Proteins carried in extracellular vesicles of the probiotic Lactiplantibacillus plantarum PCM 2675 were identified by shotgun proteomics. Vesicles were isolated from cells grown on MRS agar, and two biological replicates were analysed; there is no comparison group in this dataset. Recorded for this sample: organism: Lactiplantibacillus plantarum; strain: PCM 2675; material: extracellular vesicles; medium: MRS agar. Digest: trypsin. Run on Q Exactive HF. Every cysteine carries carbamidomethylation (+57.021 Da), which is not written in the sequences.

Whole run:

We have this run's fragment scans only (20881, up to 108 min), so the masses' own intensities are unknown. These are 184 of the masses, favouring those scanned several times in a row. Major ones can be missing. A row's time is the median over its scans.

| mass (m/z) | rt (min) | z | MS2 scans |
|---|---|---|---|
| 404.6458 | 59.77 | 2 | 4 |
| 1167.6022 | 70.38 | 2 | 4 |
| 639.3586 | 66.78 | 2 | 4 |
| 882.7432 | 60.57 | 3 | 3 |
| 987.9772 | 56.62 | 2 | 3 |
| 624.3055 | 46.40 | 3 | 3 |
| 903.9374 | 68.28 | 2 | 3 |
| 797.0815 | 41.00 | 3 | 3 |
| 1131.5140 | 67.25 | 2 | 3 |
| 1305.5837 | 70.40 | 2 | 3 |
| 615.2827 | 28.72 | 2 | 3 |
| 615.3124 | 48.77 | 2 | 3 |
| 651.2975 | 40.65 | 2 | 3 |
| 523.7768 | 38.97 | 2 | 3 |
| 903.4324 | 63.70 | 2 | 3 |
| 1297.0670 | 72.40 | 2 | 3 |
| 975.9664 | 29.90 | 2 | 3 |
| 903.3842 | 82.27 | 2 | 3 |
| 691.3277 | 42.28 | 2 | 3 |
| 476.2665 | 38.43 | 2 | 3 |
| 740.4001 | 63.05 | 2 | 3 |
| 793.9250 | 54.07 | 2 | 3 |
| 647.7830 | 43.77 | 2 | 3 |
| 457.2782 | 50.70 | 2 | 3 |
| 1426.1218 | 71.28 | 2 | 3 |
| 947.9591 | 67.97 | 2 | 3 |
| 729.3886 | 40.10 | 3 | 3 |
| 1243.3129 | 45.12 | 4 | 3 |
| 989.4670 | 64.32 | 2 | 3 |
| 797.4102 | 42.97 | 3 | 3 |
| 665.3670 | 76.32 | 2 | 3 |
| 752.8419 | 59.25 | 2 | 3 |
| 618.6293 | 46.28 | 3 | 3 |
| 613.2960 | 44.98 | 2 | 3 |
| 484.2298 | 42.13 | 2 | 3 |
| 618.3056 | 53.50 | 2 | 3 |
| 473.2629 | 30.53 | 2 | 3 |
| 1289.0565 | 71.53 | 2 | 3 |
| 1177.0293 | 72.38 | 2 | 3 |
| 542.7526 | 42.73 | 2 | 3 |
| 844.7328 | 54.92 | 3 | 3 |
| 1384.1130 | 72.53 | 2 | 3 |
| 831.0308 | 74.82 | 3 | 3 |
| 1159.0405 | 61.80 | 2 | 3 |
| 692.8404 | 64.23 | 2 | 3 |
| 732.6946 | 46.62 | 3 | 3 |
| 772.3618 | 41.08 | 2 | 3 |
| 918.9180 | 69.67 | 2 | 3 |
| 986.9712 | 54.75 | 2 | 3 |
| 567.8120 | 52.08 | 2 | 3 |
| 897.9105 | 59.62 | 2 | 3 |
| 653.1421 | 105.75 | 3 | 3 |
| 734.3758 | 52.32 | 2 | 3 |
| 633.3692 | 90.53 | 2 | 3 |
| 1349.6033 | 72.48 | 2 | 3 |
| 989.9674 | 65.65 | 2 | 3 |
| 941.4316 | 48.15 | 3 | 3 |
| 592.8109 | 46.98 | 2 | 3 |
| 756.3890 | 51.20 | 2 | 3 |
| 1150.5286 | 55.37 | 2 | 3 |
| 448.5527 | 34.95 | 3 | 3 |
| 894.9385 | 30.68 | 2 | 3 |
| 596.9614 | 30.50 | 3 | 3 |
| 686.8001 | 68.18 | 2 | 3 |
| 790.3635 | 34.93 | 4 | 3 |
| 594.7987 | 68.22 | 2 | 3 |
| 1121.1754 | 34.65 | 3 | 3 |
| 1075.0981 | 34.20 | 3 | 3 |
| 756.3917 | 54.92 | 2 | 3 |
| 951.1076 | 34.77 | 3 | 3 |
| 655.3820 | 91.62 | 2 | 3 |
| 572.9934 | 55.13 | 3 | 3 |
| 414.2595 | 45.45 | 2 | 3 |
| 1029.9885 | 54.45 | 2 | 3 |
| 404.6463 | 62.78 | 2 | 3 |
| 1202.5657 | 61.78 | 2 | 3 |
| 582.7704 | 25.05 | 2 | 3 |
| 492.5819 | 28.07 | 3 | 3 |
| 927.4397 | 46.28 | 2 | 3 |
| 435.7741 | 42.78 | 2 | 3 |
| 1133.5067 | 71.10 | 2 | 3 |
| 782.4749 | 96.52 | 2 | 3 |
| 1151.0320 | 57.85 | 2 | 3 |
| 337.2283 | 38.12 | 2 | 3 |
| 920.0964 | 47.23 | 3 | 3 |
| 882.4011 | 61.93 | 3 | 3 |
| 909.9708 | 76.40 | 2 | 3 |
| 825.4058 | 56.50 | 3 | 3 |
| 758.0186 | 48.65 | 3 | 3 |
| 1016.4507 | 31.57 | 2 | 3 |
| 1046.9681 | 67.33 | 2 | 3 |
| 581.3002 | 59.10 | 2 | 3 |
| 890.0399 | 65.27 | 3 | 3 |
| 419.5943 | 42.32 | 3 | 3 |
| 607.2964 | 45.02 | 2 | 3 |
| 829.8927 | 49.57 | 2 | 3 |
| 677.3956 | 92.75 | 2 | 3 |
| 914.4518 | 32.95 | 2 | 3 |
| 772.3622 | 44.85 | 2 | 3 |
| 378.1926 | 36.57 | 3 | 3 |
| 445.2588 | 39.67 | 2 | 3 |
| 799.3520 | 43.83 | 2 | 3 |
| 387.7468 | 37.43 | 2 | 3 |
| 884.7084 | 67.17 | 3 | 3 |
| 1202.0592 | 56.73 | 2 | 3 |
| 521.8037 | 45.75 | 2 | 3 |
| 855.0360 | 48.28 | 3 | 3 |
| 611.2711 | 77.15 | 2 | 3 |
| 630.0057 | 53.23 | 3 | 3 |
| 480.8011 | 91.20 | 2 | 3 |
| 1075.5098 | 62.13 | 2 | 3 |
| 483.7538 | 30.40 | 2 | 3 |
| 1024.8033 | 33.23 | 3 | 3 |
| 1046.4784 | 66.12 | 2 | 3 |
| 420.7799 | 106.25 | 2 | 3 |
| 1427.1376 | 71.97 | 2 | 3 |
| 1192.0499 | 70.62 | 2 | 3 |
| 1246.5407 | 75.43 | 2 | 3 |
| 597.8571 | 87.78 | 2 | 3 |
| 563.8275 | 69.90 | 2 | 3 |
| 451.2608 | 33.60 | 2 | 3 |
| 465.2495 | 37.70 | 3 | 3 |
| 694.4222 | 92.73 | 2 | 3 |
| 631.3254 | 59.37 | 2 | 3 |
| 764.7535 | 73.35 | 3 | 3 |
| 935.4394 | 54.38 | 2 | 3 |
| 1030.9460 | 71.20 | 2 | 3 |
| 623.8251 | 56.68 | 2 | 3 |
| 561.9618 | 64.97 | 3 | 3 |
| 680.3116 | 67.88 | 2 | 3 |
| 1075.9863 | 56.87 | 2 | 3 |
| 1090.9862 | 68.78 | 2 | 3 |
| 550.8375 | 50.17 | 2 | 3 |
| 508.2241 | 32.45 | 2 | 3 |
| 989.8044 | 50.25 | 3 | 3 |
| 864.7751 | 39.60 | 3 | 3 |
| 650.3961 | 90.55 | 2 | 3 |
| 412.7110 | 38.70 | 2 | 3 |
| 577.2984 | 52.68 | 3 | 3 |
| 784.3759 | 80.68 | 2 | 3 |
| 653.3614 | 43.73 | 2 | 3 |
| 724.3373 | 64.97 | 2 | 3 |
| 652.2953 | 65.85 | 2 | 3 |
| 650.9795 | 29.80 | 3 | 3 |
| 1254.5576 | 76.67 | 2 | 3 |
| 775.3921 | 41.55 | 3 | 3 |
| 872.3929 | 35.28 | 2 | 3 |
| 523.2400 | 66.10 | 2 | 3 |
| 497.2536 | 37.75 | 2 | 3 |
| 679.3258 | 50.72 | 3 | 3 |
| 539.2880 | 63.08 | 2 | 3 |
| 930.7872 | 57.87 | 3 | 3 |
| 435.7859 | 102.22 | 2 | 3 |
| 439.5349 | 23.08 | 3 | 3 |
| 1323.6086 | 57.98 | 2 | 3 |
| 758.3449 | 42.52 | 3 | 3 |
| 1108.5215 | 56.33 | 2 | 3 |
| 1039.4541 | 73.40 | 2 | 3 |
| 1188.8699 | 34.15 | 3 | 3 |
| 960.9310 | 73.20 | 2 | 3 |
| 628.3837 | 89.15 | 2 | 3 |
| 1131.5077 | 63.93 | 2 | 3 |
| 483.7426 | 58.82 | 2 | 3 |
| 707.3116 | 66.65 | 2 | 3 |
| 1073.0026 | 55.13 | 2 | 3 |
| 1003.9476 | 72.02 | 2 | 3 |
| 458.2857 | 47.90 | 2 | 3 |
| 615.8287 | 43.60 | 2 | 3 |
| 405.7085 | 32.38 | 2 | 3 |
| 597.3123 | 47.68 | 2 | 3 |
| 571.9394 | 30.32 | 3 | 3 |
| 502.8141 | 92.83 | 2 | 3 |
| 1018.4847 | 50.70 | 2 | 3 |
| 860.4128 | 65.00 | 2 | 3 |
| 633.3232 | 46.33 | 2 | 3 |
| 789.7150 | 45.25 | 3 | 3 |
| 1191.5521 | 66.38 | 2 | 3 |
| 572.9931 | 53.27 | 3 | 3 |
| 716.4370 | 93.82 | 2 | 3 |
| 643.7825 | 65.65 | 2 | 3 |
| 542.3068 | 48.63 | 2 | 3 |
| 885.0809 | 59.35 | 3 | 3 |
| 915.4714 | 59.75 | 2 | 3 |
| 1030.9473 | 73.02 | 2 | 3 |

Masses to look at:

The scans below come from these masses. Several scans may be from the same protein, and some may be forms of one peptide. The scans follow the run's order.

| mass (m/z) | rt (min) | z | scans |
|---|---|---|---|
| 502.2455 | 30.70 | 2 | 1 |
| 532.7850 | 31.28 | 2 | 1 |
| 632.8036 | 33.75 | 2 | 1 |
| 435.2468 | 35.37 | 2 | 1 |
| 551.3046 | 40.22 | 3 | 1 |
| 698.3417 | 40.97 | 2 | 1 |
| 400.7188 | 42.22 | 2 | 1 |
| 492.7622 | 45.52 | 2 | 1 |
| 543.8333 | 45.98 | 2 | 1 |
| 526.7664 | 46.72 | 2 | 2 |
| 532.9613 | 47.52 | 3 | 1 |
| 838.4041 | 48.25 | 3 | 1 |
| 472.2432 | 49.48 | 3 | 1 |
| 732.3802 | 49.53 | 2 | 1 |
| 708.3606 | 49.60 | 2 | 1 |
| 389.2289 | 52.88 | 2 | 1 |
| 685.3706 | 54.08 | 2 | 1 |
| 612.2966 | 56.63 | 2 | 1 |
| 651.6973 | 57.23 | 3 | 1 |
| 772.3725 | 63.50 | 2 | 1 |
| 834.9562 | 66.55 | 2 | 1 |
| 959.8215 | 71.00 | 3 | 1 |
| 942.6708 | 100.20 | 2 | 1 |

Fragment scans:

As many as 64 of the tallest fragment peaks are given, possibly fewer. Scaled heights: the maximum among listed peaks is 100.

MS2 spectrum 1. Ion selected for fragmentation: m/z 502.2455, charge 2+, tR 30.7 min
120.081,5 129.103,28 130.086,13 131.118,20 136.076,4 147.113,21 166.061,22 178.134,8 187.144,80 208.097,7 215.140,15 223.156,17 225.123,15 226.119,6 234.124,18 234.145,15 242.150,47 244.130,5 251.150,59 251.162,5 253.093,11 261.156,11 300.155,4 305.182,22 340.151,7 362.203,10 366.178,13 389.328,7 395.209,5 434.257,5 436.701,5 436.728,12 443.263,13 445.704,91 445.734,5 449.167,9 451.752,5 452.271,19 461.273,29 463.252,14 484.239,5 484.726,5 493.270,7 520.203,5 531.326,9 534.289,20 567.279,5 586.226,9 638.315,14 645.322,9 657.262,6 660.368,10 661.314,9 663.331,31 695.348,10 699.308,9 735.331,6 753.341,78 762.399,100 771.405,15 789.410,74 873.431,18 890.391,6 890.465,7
Peak labels:
120.081,Imm-F
129.103,y1-H2O
130.086,y1-NH3
147.113,y1
223.156,a2
234.145,y2
251.150,b2
305.182,y3
366.178,b3
436.701,y8-H2O++
445.704,y8++
449.167,int(DAFD)
567.279,y5
638.315,y6
699.308,b6
735.331,y7-H2O
753.341,y7
Likeliest peptide: LHDAFDASK 0.99

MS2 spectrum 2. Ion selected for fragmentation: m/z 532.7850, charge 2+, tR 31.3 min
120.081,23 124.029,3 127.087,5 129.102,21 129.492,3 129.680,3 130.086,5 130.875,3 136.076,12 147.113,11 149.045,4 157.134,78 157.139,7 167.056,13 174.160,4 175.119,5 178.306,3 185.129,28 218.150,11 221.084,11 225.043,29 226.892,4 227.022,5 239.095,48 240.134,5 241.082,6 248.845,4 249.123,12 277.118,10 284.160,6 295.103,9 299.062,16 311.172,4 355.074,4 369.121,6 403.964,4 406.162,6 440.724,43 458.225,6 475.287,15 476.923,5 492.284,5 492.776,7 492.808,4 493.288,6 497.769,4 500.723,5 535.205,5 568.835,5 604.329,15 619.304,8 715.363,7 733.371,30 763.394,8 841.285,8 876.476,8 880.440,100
Peak labels:
120.081,Imm-F
129.102,y1-H2O
130.086,y1-NH3
147.113,y1
157.134,a2
185.129,b2
218.150,y2
249.123,int(FE-CO)
277.118,int(FE)
406.162,int(FEE)
440.724,y7++
458.225,int(EEKA)
475.287,y4
535.205,int(FEEE)
604.329,y5
715.363,y6-H2O
733.371,y6
880.440,y7
Likeliest peptide: AIFEEEKAK 0.95

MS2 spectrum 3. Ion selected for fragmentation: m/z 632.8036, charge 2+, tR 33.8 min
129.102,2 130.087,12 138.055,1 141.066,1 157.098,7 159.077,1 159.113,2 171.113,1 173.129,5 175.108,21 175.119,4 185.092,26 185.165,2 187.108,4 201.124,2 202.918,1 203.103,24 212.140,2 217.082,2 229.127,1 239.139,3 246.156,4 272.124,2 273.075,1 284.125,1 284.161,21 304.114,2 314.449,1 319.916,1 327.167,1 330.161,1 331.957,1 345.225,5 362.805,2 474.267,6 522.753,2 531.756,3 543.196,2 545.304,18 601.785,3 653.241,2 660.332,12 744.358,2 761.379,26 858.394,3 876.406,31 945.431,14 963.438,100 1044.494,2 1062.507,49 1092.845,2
Peak labels:
159.113,int(VS-CO)
171.113,int(VA)
173.129,int(TV-CO)
175.108,a2
175.119,y1
185.092,b2-H2O
187.108,int(VS)
201.124,int(TV)
203.103,b2
217.082,int(DT)
229.127,y2-NH3
246.156,y2
284.161,b3-H2O
304.114,int(SDT)
345.225,y3
474.267,y4
522.753,y10-H2O++
531.756,y10++
545.304,y5
660.332,y6
744.358,y7-NH3
761.379,y7
858.394,y8-H2O
876.406,y8
945.431,y9-H2O
963.438,y9
1044.494,y10-H2O
1062.507,y10
Likeliest peptide: TTVSDTDAEVAR 0.99

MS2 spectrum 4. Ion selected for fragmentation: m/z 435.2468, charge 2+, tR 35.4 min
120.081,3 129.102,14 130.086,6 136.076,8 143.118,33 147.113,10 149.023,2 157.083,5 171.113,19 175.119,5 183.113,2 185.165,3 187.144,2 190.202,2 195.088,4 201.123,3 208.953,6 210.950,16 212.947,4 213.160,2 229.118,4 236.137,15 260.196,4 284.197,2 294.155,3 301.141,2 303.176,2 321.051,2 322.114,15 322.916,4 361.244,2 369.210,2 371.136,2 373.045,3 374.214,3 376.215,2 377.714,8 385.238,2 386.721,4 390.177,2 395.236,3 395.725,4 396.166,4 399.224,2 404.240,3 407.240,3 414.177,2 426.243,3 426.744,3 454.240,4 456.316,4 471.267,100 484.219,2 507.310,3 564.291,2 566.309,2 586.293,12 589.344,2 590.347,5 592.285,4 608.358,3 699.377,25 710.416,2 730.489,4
Peak labels:
143.118,a2
171.113,b2
175.119,y1
185.165,int(VL-CO)
201.123,int(LD-CO)
213.160,int(VL)
229.118,int(LD)
236.137,y4++
284.197,b3
303.176,y2
374.214,y3
399.224,b4
426.243,prec-H2O++
454.240,y4-NH3
471.267,y4
586.293,y5
699.377,y6
Likeliest peptide: AVLDPAQR 0.99

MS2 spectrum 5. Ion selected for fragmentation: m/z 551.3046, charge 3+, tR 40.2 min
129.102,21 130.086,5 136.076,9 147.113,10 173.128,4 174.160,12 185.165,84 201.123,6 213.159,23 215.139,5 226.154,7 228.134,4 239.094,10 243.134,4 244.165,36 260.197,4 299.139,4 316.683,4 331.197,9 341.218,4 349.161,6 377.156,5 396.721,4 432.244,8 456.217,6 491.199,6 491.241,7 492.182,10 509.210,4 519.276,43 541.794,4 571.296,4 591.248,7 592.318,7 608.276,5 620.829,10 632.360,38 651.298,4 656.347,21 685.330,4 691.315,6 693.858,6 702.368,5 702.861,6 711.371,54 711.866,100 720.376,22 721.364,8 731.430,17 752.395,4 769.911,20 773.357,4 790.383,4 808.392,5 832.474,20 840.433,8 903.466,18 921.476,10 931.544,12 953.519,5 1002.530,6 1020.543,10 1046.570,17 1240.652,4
Peak labels:
129.102,y1-H2O
130.086,y1-NH3
147.113,y1
173.128,int(VT-CO)
185.165,a2
201.123,int(VT)
213.159,b2
226.154,y2-H2O
228.134,int(VQ)
244.165,y2
316.683,y6++
331.197,y3
341.218,b3
432.244,y4
519.276,y5
592.318,y11++
620.829,y12++
632.360,y6
656.347,y13++
711.371,y14-H2O++
711.866,y14-NH3++
720.376,y14++
721.364,b7
731.430,y7
769.911,y15++
832.474,y8
903.466,b9-H2O
921.476,b9
931.544,y9
1002.530,b10-H2O
1020.543,b10
1046.570,y10
1240.652,y12
Likeliest peptide: LVQAGHDVTVISTSPK 0.99

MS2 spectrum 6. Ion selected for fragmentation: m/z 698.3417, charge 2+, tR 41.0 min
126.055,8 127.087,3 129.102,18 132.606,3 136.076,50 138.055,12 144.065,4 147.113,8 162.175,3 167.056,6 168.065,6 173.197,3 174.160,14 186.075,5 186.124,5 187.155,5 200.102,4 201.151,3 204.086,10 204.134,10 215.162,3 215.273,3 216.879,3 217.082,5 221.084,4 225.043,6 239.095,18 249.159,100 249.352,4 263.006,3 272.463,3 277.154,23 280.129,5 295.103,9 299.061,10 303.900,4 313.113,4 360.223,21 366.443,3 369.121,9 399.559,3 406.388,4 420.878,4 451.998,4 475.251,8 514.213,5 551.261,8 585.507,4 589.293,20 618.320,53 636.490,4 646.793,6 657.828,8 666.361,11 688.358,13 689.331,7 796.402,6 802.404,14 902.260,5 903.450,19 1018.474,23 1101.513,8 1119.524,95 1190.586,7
Peak labels:
129.102,y1-H2O
136.076,Imm-Y
147.113,y1
186.124,y2-H2O
204.134,y2
217.082,int(TD)
249.159,a2
277.154,b2
360.223,y4
475.251,y5
551.261,y11-H2O++
589.293,y6
688.358,y7
689.331,prec-H2O++
802.404,y8
903.450,y9
1018.474,y10
1101.513,y11-H2O
1119.524,y11
Likeliest peptide: YITDTNVNDGVGK 0.99

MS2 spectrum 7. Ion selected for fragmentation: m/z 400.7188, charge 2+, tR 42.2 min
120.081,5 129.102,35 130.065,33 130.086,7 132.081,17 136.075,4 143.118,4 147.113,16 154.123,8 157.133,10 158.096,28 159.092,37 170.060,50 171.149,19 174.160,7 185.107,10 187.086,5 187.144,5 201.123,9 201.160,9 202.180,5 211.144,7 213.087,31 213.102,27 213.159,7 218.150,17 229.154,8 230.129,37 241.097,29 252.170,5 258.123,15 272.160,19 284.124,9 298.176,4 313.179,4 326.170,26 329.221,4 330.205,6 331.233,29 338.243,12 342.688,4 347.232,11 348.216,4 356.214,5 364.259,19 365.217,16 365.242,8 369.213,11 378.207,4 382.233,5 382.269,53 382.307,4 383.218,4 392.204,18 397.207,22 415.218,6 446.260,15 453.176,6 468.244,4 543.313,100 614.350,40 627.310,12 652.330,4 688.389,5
Peak labels:
129.102,y1-H2O
130.086,y1-NH3
147.113,y1
159.092,Imm-W
201.123,y2-NH3
218.150,y2
230.129,a2
258.123,b2
272.160,y5++
284.124,int(APD)
326.170,int(PDI)
331.233,y3
392.204,prec-NH3++
397.207,int(APDI)
446.260,y4
543.313,y5
614.350,y6
Likeliest peptide: WAPDIAK 0.99

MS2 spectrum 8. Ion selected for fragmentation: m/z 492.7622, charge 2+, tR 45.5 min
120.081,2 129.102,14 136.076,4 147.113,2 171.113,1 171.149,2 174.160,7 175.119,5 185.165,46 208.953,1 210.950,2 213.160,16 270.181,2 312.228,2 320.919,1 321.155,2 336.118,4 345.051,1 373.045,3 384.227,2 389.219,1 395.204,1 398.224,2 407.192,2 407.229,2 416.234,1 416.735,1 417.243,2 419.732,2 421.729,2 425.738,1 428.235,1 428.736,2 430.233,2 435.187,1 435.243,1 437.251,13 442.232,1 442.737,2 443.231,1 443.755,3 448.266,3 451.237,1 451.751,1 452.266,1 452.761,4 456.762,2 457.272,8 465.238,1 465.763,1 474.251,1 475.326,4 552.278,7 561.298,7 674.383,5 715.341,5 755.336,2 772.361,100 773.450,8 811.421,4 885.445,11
Peak labels:
136.076,Imm-Y
171.113,int(IG)
175.119,y1
185.165,a2
213.160,b2
270.181,b3
321.155,y2-NH3
336.118,int(GYD)
435.187,int(GYDV)
437.251,y3
443.231,y7++
552.278,y4
715.341,y5
755.336,y6-NH3
772.361,y6
885.445,y7
Likeliest peptide: VIGYDVYR 0.99

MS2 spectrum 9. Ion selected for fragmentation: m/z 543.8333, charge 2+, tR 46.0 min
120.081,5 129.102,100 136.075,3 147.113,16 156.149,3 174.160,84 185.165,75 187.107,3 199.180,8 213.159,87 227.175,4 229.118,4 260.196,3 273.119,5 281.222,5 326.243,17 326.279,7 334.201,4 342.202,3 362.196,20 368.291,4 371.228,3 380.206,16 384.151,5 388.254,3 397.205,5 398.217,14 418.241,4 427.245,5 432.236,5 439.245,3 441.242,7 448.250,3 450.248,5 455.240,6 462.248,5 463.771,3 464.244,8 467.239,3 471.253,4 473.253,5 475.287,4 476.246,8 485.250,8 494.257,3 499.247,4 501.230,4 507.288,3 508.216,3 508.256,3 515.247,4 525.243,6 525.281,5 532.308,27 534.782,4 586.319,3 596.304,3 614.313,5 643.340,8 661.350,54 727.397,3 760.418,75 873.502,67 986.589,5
Peak labels:
129.102,y1-H2O
147.113,y1
185.165,a2
199.180,int(LI-CO)
213.159,b2
227.175,int(LI)
229.118,int(VE)
260.196,y2
273.119,int(GSQ)
326.243,b3
342.202,int(IVE)
371.228,y3-NH3
388.254,y3
475.287,y4
532.308,y5
643.340,y6-H2O
661.350,y6
760.418,y7
873.502,y8
986.589,y9
Likeliest peptide: VLIVEGSQIK via the M+1 peak 0.99

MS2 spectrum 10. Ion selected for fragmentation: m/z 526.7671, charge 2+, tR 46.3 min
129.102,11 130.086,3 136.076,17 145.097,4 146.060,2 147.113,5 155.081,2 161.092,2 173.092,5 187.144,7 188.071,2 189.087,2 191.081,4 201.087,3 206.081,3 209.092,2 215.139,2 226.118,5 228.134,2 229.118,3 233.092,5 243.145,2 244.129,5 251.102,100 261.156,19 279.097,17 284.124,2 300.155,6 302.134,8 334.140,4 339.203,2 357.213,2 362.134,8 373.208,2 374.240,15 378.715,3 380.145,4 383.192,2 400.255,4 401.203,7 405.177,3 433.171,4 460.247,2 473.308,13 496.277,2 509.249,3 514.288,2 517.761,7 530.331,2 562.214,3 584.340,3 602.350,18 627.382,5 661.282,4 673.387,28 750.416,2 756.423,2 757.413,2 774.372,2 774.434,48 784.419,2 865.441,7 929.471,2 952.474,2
Peak labels:
129.102,y1-H2O
130.086,y1-NH3
136.076,Imm-Y
145.097,int(TA-CO)
147.113,y1
155.081,int(TA-H2O)
173.092,int(TA)
201.087,int(AE)
228.134,int(LN)
229.118,int(EV)
243.145,y2-H2O
244.129,y2-NH3
251.102,a2
261.156,y2
279.097,b2
284.124,int(TAE-H2O)
300.155,int(AEV)
302.134,int(TAE)
357.213,y3-NH3
362.134,b3-H2O
374.240,y3
378.715,y7-H2O++
380.145,b3
401.203,int(TAEV)
433.171,b4-H2O
460.247,y8-H2O++
473.308,y4
517.761,prec-H2O++
562.214,b5-H2O
584.340,y5-H2O
602.350,y5
661.282,b6-H2O
673.387,y6
756.423,y7-H2O
757.413,y7-NH3
774.372,b7-H2O
774.434,y7
Likeliest peptide: DYTAEVLNK 0.99

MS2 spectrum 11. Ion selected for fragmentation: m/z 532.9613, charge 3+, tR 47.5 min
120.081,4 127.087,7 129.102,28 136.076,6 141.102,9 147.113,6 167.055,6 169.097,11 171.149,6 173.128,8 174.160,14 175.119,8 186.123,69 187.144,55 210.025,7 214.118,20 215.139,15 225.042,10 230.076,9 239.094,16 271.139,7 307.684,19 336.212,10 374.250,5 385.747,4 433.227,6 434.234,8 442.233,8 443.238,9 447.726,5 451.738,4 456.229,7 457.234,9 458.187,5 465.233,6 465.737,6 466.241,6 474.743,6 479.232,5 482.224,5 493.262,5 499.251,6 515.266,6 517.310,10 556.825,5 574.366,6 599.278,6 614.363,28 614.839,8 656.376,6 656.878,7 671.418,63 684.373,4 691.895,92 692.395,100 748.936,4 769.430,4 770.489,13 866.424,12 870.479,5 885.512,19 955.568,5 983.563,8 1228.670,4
Peak labels:
175.119,y1
186.123,a2
214.118,b2
271.139,b3
336.212,y6++
374.250,y3
385.747,y7++
458.187,int(DNLD)
556.825,y10++
574.366,y5
599.278,b6
671.418,y6
770.489,y7
885.512,y8
Likeliest peptide: NVGVDNLDVPTVKAR 0.99

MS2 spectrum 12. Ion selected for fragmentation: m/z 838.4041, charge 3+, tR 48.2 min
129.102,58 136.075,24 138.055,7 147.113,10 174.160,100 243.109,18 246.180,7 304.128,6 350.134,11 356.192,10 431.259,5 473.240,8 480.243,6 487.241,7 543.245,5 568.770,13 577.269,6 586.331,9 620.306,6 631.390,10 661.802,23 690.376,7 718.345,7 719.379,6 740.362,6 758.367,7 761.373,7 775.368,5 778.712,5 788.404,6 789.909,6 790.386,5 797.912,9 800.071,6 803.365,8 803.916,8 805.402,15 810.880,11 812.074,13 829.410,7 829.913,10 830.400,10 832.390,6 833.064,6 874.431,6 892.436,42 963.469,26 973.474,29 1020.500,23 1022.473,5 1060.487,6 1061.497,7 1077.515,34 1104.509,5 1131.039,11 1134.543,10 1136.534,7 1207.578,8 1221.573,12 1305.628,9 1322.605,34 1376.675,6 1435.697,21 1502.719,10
Peak labels:
129.102,y1-H2O
136.075,Imm-Y
147.113,y1
246.180,y2
350.134,int(YAD)
356.192,int(AGQV)
431.259,y4
473.240,y10-H2O++
487.241,b8++
568.770,b9++
577.269,b4
661.802,b11++
690.376,y7
718.345,b12++
775.368,b13++
803.365,b6
805.402,y8
810.880,b14++
832.390,prec-NH3+++
874.431,y9-H2O
892.436,y9
963.469,y10
973.474,b8
1060.487,y11-NH3
1061.497,y11-NH3 M+1
1077.515,y11
1136.534,b9
1207.578,b10
1305.628,y13
1322.605,b11
1376.675,y14
1435.697,b12
Likeliest peptide: YQREPEGLYADLNASDTSAGQVK via the M+1 peak 0.99

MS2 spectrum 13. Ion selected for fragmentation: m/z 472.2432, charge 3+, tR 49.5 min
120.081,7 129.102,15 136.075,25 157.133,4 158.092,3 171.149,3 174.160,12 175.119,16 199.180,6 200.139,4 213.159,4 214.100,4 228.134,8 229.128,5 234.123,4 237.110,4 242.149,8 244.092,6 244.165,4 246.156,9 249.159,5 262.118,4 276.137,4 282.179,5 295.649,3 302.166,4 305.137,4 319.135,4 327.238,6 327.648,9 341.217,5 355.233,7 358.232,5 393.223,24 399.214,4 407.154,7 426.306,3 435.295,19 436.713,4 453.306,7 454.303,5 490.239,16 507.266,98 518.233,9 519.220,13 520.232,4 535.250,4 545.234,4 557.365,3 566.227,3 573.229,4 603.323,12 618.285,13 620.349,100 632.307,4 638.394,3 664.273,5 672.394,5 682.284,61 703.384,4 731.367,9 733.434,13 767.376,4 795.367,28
Peak labels:
120.081,Imm-F
136.075,Imm-Y
158.092,y1-NH3
175.119,y1
200.139,int(LN-CO)
228.134,int(LN)
229.128,y2-NH3
234.123,int(NF-CO)
244.092,int(DGA)
246.156,y2
262.118,int(NF)
276.137,b2
302.166,y5-NH3++
341.217,int(ILN)
393.223,y3
407.154,int(DGAY)
490.239,y4-NH3
507.266,y4
519.220,b5
603.323,y5-NH3
618.285,b6-CH4SO
620.349,y5
664.273,b6-H2O
682.284,b6
731.367,b7-CH4SO
733.434,y6
767.376,a7
795.367,b7
Likeliest peptide: M(+15.99)KDGAYILNFAR 0.98

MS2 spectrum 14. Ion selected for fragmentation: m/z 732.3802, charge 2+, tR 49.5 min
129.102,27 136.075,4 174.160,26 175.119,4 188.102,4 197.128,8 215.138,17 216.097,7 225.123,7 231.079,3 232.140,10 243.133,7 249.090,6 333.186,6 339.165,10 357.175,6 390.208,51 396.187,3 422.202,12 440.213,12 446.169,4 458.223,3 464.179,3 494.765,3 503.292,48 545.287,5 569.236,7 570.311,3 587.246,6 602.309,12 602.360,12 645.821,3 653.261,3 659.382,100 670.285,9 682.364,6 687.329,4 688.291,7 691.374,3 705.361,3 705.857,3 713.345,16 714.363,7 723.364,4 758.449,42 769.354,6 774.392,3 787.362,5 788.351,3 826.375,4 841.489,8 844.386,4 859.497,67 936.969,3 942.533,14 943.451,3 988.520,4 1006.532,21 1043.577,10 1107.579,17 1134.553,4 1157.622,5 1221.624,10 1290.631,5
Peak labels:
175.119,y1
188.102,int(NT-CO)
215.138,a2
216.097,int(NT)
225.123,b2-H2O
231.079,int(TM(+15.99)-H2O)
232.140,y2
243.133,b2
249.090,int(TM(+15.99))
333.186,y3
339.165,b3-H2O
357.175,b3
390.208,y4
440.213,b4-H2O
458.223,b4
464.179,int(NTM(+15.99)T)
494.765,y10-H2O++
503.292,y5
545.287,y11-H2O++
587.246,b5-H2O
602.309,y12-H2O++
602.360,y6
659.382,y7
688.291,b6-H2O
758.449,y8
787.362,b7-H2O
788.351,b7-NH3
841.489,y9-H2O
844.386,b8-H2O
859.497,y9
942.533,y10-CH4SO
943.451,b9-H2O
988.520,y10-H2O
1006.532,y10
1043.577,y11-CH4SO
1107.579,y11
1157.622,y12-CH4SO
1221.624,y12
Likeliest peptide: ELNTM(+15.99)TVGVIGTGR 0.99

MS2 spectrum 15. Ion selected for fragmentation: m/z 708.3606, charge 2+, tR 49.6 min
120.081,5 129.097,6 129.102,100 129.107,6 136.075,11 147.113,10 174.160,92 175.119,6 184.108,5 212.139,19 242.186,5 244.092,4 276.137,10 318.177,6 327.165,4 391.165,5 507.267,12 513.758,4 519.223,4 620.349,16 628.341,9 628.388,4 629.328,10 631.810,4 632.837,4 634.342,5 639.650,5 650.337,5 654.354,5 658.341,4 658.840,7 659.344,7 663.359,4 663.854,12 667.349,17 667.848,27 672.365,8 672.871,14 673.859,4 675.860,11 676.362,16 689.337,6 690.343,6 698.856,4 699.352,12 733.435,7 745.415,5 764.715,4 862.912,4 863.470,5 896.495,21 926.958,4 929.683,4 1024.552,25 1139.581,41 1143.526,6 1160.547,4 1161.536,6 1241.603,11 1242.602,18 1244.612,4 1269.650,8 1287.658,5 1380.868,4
Peak labels:
120.081,Imm-F
136.075,Imm-Y
175.119,y1
212.139,b2-CH4SO
244.092,int(DGA)
276.137,b2
327.165,b3-CH4SO
391.165,b3
507.267,y4
519.223,b5
620.349,y5
634.342,y11++
675.860,prec-CH4SO++
676.362,prec-CH4SO++ M+1
698.856,prec-H2O++
699.352,prec-NH3++
733.435,y6
896.495,y7
1024.552,y9
1139.581,y10
Likeliest peptide: M(+15.99)KDGAYILNFAR via the M+1 peak 0.99

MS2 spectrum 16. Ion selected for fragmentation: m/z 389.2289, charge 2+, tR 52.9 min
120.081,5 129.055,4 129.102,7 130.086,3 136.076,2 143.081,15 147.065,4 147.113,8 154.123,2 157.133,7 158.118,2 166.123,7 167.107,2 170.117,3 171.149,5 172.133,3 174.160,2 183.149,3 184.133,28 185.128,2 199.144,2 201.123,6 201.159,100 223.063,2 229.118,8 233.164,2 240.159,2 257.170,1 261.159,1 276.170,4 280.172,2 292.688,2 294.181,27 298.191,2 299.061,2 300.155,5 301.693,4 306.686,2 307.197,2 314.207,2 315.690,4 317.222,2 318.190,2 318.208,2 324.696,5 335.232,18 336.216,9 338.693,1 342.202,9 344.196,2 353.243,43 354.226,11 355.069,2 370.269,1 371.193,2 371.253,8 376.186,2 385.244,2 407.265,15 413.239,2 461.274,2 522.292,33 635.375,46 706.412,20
Peak labels:
120.081,Imm-F
129.102,y1-H2O
130.086,y1-NH3
143.081,b2
147.113,y1
276.170,y2-H2O
294.181,y2
300.155,int(AID)
318.190,y5++
342.202,int(IDI)
371.193,b4
376.186,int(DIF)
407.265,y3
413.239,int(AIDI)
522.292,y4
635.375,y5
706.412,y6
Likeliest peptide: AAIDIFK 0.99

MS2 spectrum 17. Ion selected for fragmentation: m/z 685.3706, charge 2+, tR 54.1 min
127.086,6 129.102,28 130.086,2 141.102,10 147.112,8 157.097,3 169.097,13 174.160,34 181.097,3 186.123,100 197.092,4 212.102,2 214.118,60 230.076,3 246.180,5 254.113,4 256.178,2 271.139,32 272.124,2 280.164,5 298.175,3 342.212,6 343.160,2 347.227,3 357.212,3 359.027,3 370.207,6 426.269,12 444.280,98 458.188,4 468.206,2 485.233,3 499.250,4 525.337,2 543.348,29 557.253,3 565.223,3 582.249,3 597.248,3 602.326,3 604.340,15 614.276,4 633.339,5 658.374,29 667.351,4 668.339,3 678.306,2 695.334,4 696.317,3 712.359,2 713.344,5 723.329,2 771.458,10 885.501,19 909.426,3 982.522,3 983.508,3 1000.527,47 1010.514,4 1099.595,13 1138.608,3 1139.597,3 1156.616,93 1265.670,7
Compared with scan 11, the neutral mass is about 227.14 Da lighter. Shared peaks include scan 11's b2 and b3. Shifted by that mass: scan 11's y3 to 147.112 (y1 here), y5 to 347.227 (y3 here), y6 to 444.280 (y4 here), y7 to 543.348 (y5 here), y8 to 658.374 (y6 here).
Peak labels:
129.102,y1-H2O
130.086,y1-NH3
147.112,y1
157.097,int(VG)
186.123,a2
197.092,b2-NH3
214.118,b2
230.076,int(DN)
246.180,y2
254.113,b3-NH3
271.139,b3
272.124,int(GVD)
280.164,int(VPT-H2O)
298.175,int(VPT)
342.212,a4
343.160,int(DNL)
347.227,y3
370.207,b4
426.269,y4-H2O
444.280,y4
458.188,int(DNLD)
468.206,b5-NH3
485.233,b5
525.337,y5-H2O
543.348,y5
582.249,b6-NH3
658.374,y6
695.334,b7-NH3
712.359,b7
771.458,y7
885.501,y8
909.426,b9-NH3
982.522,y9-H2O
983.508,y9-NH3
1000.527,y9
1099.595,y10
1138.608,y11-H2O
1139.597,y11-NH3
1156.616,y11
Likeliest peptide: NVGVDNLDVPTVK 0.99

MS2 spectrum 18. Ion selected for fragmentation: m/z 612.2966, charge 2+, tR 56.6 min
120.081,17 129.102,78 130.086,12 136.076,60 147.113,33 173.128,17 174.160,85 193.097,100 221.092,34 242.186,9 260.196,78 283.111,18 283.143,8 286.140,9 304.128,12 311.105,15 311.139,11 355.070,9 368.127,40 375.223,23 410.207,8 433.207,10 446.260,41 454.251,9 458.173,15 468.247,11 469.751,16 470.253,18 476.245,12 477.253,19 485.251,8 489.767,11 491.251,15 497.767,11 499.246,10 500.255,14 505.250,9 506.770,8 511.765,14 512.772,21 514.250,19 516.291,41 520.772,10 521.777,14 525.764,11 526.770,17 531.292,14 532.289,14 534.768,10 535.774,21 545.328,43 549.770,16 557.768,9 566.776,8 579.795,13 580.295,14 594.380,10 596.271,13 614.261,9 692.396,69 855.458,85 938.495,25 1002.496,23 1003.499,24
Peak labels:
120.081,Imm-F
129.102,y1-H2O
130.086,y1-NH3
136.076,Imm-Y
147.113,y1
193.097,a2
221.092,b2
242.186,y2-H2O
260.196,y2
283.111,int(YM(+15.99)-CO)
283.143,int(YF-CO)
286.140,int(VAD)
304.128,b3-CH4SO
311.105,int(YM(+15.99))
311.139,int(YF)
368.127,b3
375.223,y3
410.207,int(YFV)
433.207,int(FVAD)
446.260,y4
458.173,int(M(+15.99)YF)
545.328,y5
579.795,prec-CH4SO++
580.295,prec-CH4SO++ M+1
614.261,b5-CH4SO
692.396,y6
855.458,y7
938.495,y8-CH4SO
1002.496,y8
1003.499,y8 M+1
Likeliest peptide: GYM(+15.99)YFVADLK via the M+1 peak 0.99

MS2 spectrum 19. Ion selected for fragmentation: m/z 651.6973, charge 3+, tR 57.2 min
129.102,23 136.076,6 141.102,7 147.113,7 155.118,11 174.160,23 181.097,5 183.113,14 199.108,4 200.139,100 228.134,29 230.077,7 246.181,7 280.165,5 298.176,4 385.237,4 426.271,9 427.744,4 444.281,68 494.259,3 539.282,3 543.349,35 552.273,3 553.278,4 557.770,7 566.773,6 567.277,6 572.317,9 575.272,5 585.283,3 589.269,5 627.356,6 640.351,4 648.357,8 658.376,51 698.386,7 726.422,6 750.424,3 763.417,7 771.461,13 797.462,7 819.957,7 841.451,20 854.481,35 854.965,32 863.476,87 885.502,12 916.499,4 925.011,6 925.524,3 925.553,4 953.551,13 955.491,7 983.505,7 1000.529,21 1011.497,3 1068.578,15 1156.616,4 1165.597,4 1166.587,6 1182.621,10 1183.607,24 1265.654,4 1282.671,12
Relative to scan 17, this peptide measures about 583.34 Da heavier. Recurring here: that scan's y2, y4, y5, y6, y7, y8, y9 and y11. Shifted by that mass: that scan's b2 to 797.462 (b7 here), b3 to 854.481 (b8 here), b4 to 953.551 (b9 here), b5 to 1068.578 (b10 here).
Peak labels:
129.102,y1-H2O
147.113,y1
181.097,int(PT-H2O)
199.108,int(PT)
200.139,a2
228.134,b2
230.077,int(DN)
246.181,y2
280.165,int(VPT-H2O)
298.176,int(VPT)
426.271,y4-H2O
427.744,b8++
444.281,y4
543.349,y5
648.357,b12++
658.376,y6
698.386,b6
763.417,y14++
771.461,y7
797.462,b7
819.957,y15++
854.481,b8
854.965,y16-NH3++
863.476,y16++
885.502,y8
925.553,a9
953.551,b9
983.505,y9-NH3
1000.529,y9
1068.578,b10
1156.616,y11
1165.597,b11-NH3
1182.621,b11
Likeliest peptide: NISLRNVGVDNLDVPTVK 0.99

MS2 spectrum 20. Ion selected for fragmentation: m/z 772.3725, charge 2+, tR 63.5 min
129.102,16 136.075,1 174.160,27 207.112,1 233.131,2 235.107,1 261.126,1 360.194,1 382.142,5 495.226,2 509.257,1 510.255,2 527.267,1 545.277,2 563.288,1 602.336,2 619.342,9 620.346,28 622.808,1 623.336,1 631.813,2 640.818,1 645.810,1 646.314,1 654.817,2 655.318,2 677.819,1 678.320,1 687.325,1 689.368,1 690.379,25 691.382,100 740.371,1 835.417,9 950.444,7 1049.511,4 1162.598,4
Peak labels:
129.102,y1-H2O
136.075,Imm-Y
207.112,a2
235.107,b2
382.142,b3
495.226,b4
510.255,y4
623.336,y5
646.314,y11-H2O++
655.318,y11++
740.371,prec-CH4SO++
835.417,y7
950.444,y8
1049.511,y9
1162.598,y10
Likeliest peptide: AYM(+15.99)LVDPDLSFEK 0.99

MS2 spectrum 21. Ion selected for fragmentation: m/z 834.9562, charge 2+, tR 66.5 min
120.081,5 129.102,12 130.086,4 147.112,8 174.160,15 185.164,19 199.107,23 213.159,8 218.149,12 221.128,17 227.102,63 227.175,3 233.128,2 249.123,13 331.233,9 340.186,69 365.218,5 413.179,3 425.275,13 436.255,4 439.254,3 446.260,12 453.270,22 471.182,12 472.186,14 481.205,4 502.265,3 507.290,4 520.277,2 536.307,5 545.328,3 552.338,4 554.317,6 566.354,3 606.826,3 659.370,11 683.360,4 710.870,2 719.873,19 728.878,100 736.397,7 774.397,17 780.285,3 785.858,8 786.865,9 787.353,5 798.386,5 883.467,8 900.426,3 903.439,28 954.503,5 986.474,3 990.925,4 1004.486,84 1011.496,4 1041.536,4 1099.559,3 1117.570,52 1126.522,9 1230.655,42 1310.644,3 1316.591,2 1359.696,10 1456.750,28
Peak labels:
129.102,y1-H2O
130.086,y1-NH3
147.112,y1
185.164,a2
199.107,int(PE-CO)
213.159,b2
218.149,y2
227.102,int(PE)
227.175,int(LL)
331.233,y3
340.186,int(PEL)
439.254,b4
446.260,y4
453.270,int(PELL)
545.328,y5
552.338,b5
554.317,int(PELLT)
606.826,y11-H2O++
659.370,y6
683.360,int(PELLTE)
719.873,y13-H2O++
728.878,y13++
774.397,y7
903.439,y8
986.474,y9-H2O
1004.486,y9
1099.559,y10-H2O
1117.570,y10
1230.655,y11
1359.696,y12
1456.750,y13
Likeliest peptide: LVPELLTEDNVDLAK 0.99
Likely also present: TFIGTPYEQM(+15.99)DCSAFTQAAFAK [z=3] - b2 249.123, y3 365.218, y4 436.255, y5 507.290, b5 520.277, y7 736.397, y8 883.467, y9 954.503, y10 1041.536, y12 1316.591

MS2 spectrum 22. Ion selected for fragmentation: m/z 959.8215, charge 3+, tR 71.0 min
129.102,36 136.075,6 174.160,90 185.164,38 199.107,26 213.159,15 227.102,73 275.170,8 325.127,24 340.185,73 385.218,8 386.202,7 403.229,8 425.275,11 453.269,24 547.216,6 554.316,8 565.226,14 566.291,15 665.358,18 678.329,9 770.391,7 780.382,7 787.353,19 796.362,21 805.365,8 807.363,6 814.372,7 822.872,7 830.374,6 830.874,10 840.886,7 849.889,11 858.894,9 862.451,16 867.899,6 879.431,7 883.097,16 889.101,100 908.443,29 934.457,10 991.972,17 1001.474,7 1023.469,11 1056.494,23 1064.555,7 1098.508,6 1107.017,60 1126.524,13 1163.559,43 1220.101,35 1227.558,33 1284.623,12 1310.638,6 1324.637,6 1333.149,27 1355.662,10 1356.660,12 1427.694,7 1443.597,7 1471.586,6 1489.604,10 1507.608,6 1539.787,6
Relative to scan 21, this peptide measures about 1208.54 Da heavier. Shared peaks include scan 21's b2. Shifted by that mass, divided by the ion's charge: scan 21's y1 to 1355.662 (y12 here), y3 to 1539.787 (y14 here), y13++ to 1333.149 (y24++ here).
Peak labels:
129.102,y1-H2O
136.075,Imm-Y
185.164,a2
213.159,b2
275.170,y2
340.185,int(PEL)
385.218,y3-H2O
386.202,y3-NH3
403.229,y3
453.269,int(PELL)
554.316,int(PELLT)
566.291,y4
665.358,y5
678.329,y12++
770.391,y14++
780.382,y6
889.101,y24+++
908.443,y8
934.457,y17++
991.972,y18++
1023.469,y9
1056.494,y19++
1098.508,y20-NH3++
1107.017,y20++
1163.559,y21++
1220.101,y22++
1227.558,y11
1284.623,y23++
1324.637,y24-NH3++
1333.149,y24++
1355.662,y12
1356.660,y12 M+1
1539.787,y14
Likeliest peptide: LVPELLTEDNVDLAKGFDGADVYQQK 0.99

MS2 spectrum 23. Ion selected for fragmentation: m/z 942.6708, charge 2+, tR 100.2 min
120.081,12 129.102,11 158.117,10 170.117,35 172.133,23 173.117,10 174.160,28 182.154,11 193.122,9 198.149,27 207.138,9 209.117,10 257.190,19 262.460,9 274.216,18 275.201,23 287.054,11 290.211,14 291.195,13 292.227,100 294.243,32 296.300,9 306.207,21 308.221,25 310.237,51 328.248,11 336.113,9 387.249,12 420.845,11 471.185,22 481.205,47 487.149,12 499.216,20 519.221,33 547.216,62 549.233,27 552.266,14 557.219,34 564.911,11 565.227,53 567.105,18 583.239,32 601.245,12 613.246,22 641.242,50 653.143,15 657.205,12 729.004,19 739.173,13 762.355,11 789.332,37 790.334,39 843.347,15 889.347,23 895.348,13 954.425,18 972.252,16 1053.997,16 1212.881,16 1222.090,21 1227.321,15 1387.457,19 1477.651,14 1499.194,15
Peak labels: none
Likeliest peptide: no peptide assigned

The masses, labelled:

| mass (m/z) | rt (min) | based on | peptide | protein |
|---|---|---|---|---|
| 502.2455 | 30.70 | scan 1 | LHDAFDASK | ptsI |
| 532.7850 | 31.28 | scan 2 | AIFEEEKAK | ptsI |
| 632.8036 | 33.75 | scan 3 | TTVSDTDAEVAR | ptsI |
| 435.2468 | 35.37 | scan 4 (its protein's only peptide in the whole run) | AVLDPAQR | mltG (rests on one peptide) |
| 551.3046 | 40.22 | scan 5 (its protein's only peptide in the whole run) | LVQAGHDVTVISTSPK | NAD(P)H-binding protein (A0AAP1EG22) (rests on one peptide) |
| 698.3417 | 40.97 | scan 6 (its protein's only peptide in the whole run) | YITDTNVNDGVGK | Cof-type HAD-IIB family hydrolase (A0ABX5D6L7) (rests on one peptide) |
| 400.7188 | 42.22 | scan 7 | WAPDIAK | ldhD (or a close relative) |
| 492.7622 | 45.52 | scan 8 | VIGYDVYR | ldhD (or a close relative) |
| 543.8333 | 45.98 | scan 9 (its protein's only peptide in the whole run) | VLIVEGSQIK via the M+1 peak | mltG (rests on one peptide) |
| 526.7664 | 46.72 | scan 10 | DYTAEVLNK | ldhD (or a close relative) |
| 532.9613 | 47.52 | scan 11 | NVGVDNLDVPTVKAR | ldhD (or a close relative) |
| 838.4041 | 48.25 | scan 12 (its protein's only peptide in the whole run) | YQREPEGLYADLNASDTSAGQVK via the M+1 peak | NAD(P)H-binding protein (A0AAP1EG22) (rests on one peptide) |
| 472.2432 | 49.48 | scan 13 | M(+15.99)KDGAYILNFAR | ldhD (or a close relative) |
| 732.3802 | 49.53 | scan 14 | ELNTM(+15.99)TVGVIGTGR | ldhD (or a close relative) |
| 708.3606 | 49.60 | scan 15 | M(+15.99)KDGAYILNFAR via the M+1 peak | ldhD (or a close relative) |
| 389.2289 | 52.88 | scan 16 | AAIDIFK | ldhD (or a close relative) |
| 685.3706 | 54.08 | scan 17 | NVGVDNLDVPTVK | ldhD (or a close relative) |
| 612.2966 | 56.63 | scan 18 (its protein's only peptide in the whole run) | GYM(+15.99)YFVADLK via the M+1 peak | mltG (rests on one peptide) |
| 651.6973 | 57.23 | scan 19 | NISLRNVGVDNLDVPTVK | ldhD (or a close relative) |
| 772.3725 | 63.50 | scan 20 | AYM(+15.99)LVDPDLSFEK | ptsI |
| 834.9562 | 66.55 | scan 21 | LVPELLTEDNVDLAK | ldhD (or a close relative) |
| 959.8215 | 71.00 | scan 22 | LVPELLTEDNVDLAKGFDGADVYQQK | ldhD (or a close relative) |
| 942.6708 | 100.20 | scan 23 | not assigned | - |

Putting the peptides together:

- Scans 1, 2, 3 and 20: 4 peptides of Phosphoenolpyruvate-protein phosphotransferase (ptsI, A0A0M0CJM6, Lactiplantibacillus plantarum). These scans cover residues 20-53 and 407-415 of its 576 residues.
- Scans 4, 9 and 18: 3 peptides of Endolytic murein transglycosylase (mltG, A0AAP4AMN5, Lactiplantibacillus plantarum). These scans cover residues 159-168, 353-360 and 363-372 of its 401 residues.
- Scans 5 and 12: 2 peptides of NAD(P)H-binding protein (JH395_02480, A0AAP1EG22, Lactiplantibacillus plantarum). These scans cover residues 20-35 and 257-279 of its 304 residues.
- Scans 7, 8, 10, 11, 13, 14, 15, 16, 17, 19, 21 and 22: 11 peptides of D-lactate dehydrogenase (ldhD, Q88VJ2, Lactiplantibacillus plantarum). These scans cover residues 30-64, 72-91, 135-155, 159-165, 171-178 and 224-235 of its 332 residues. Each could also come from a close relative.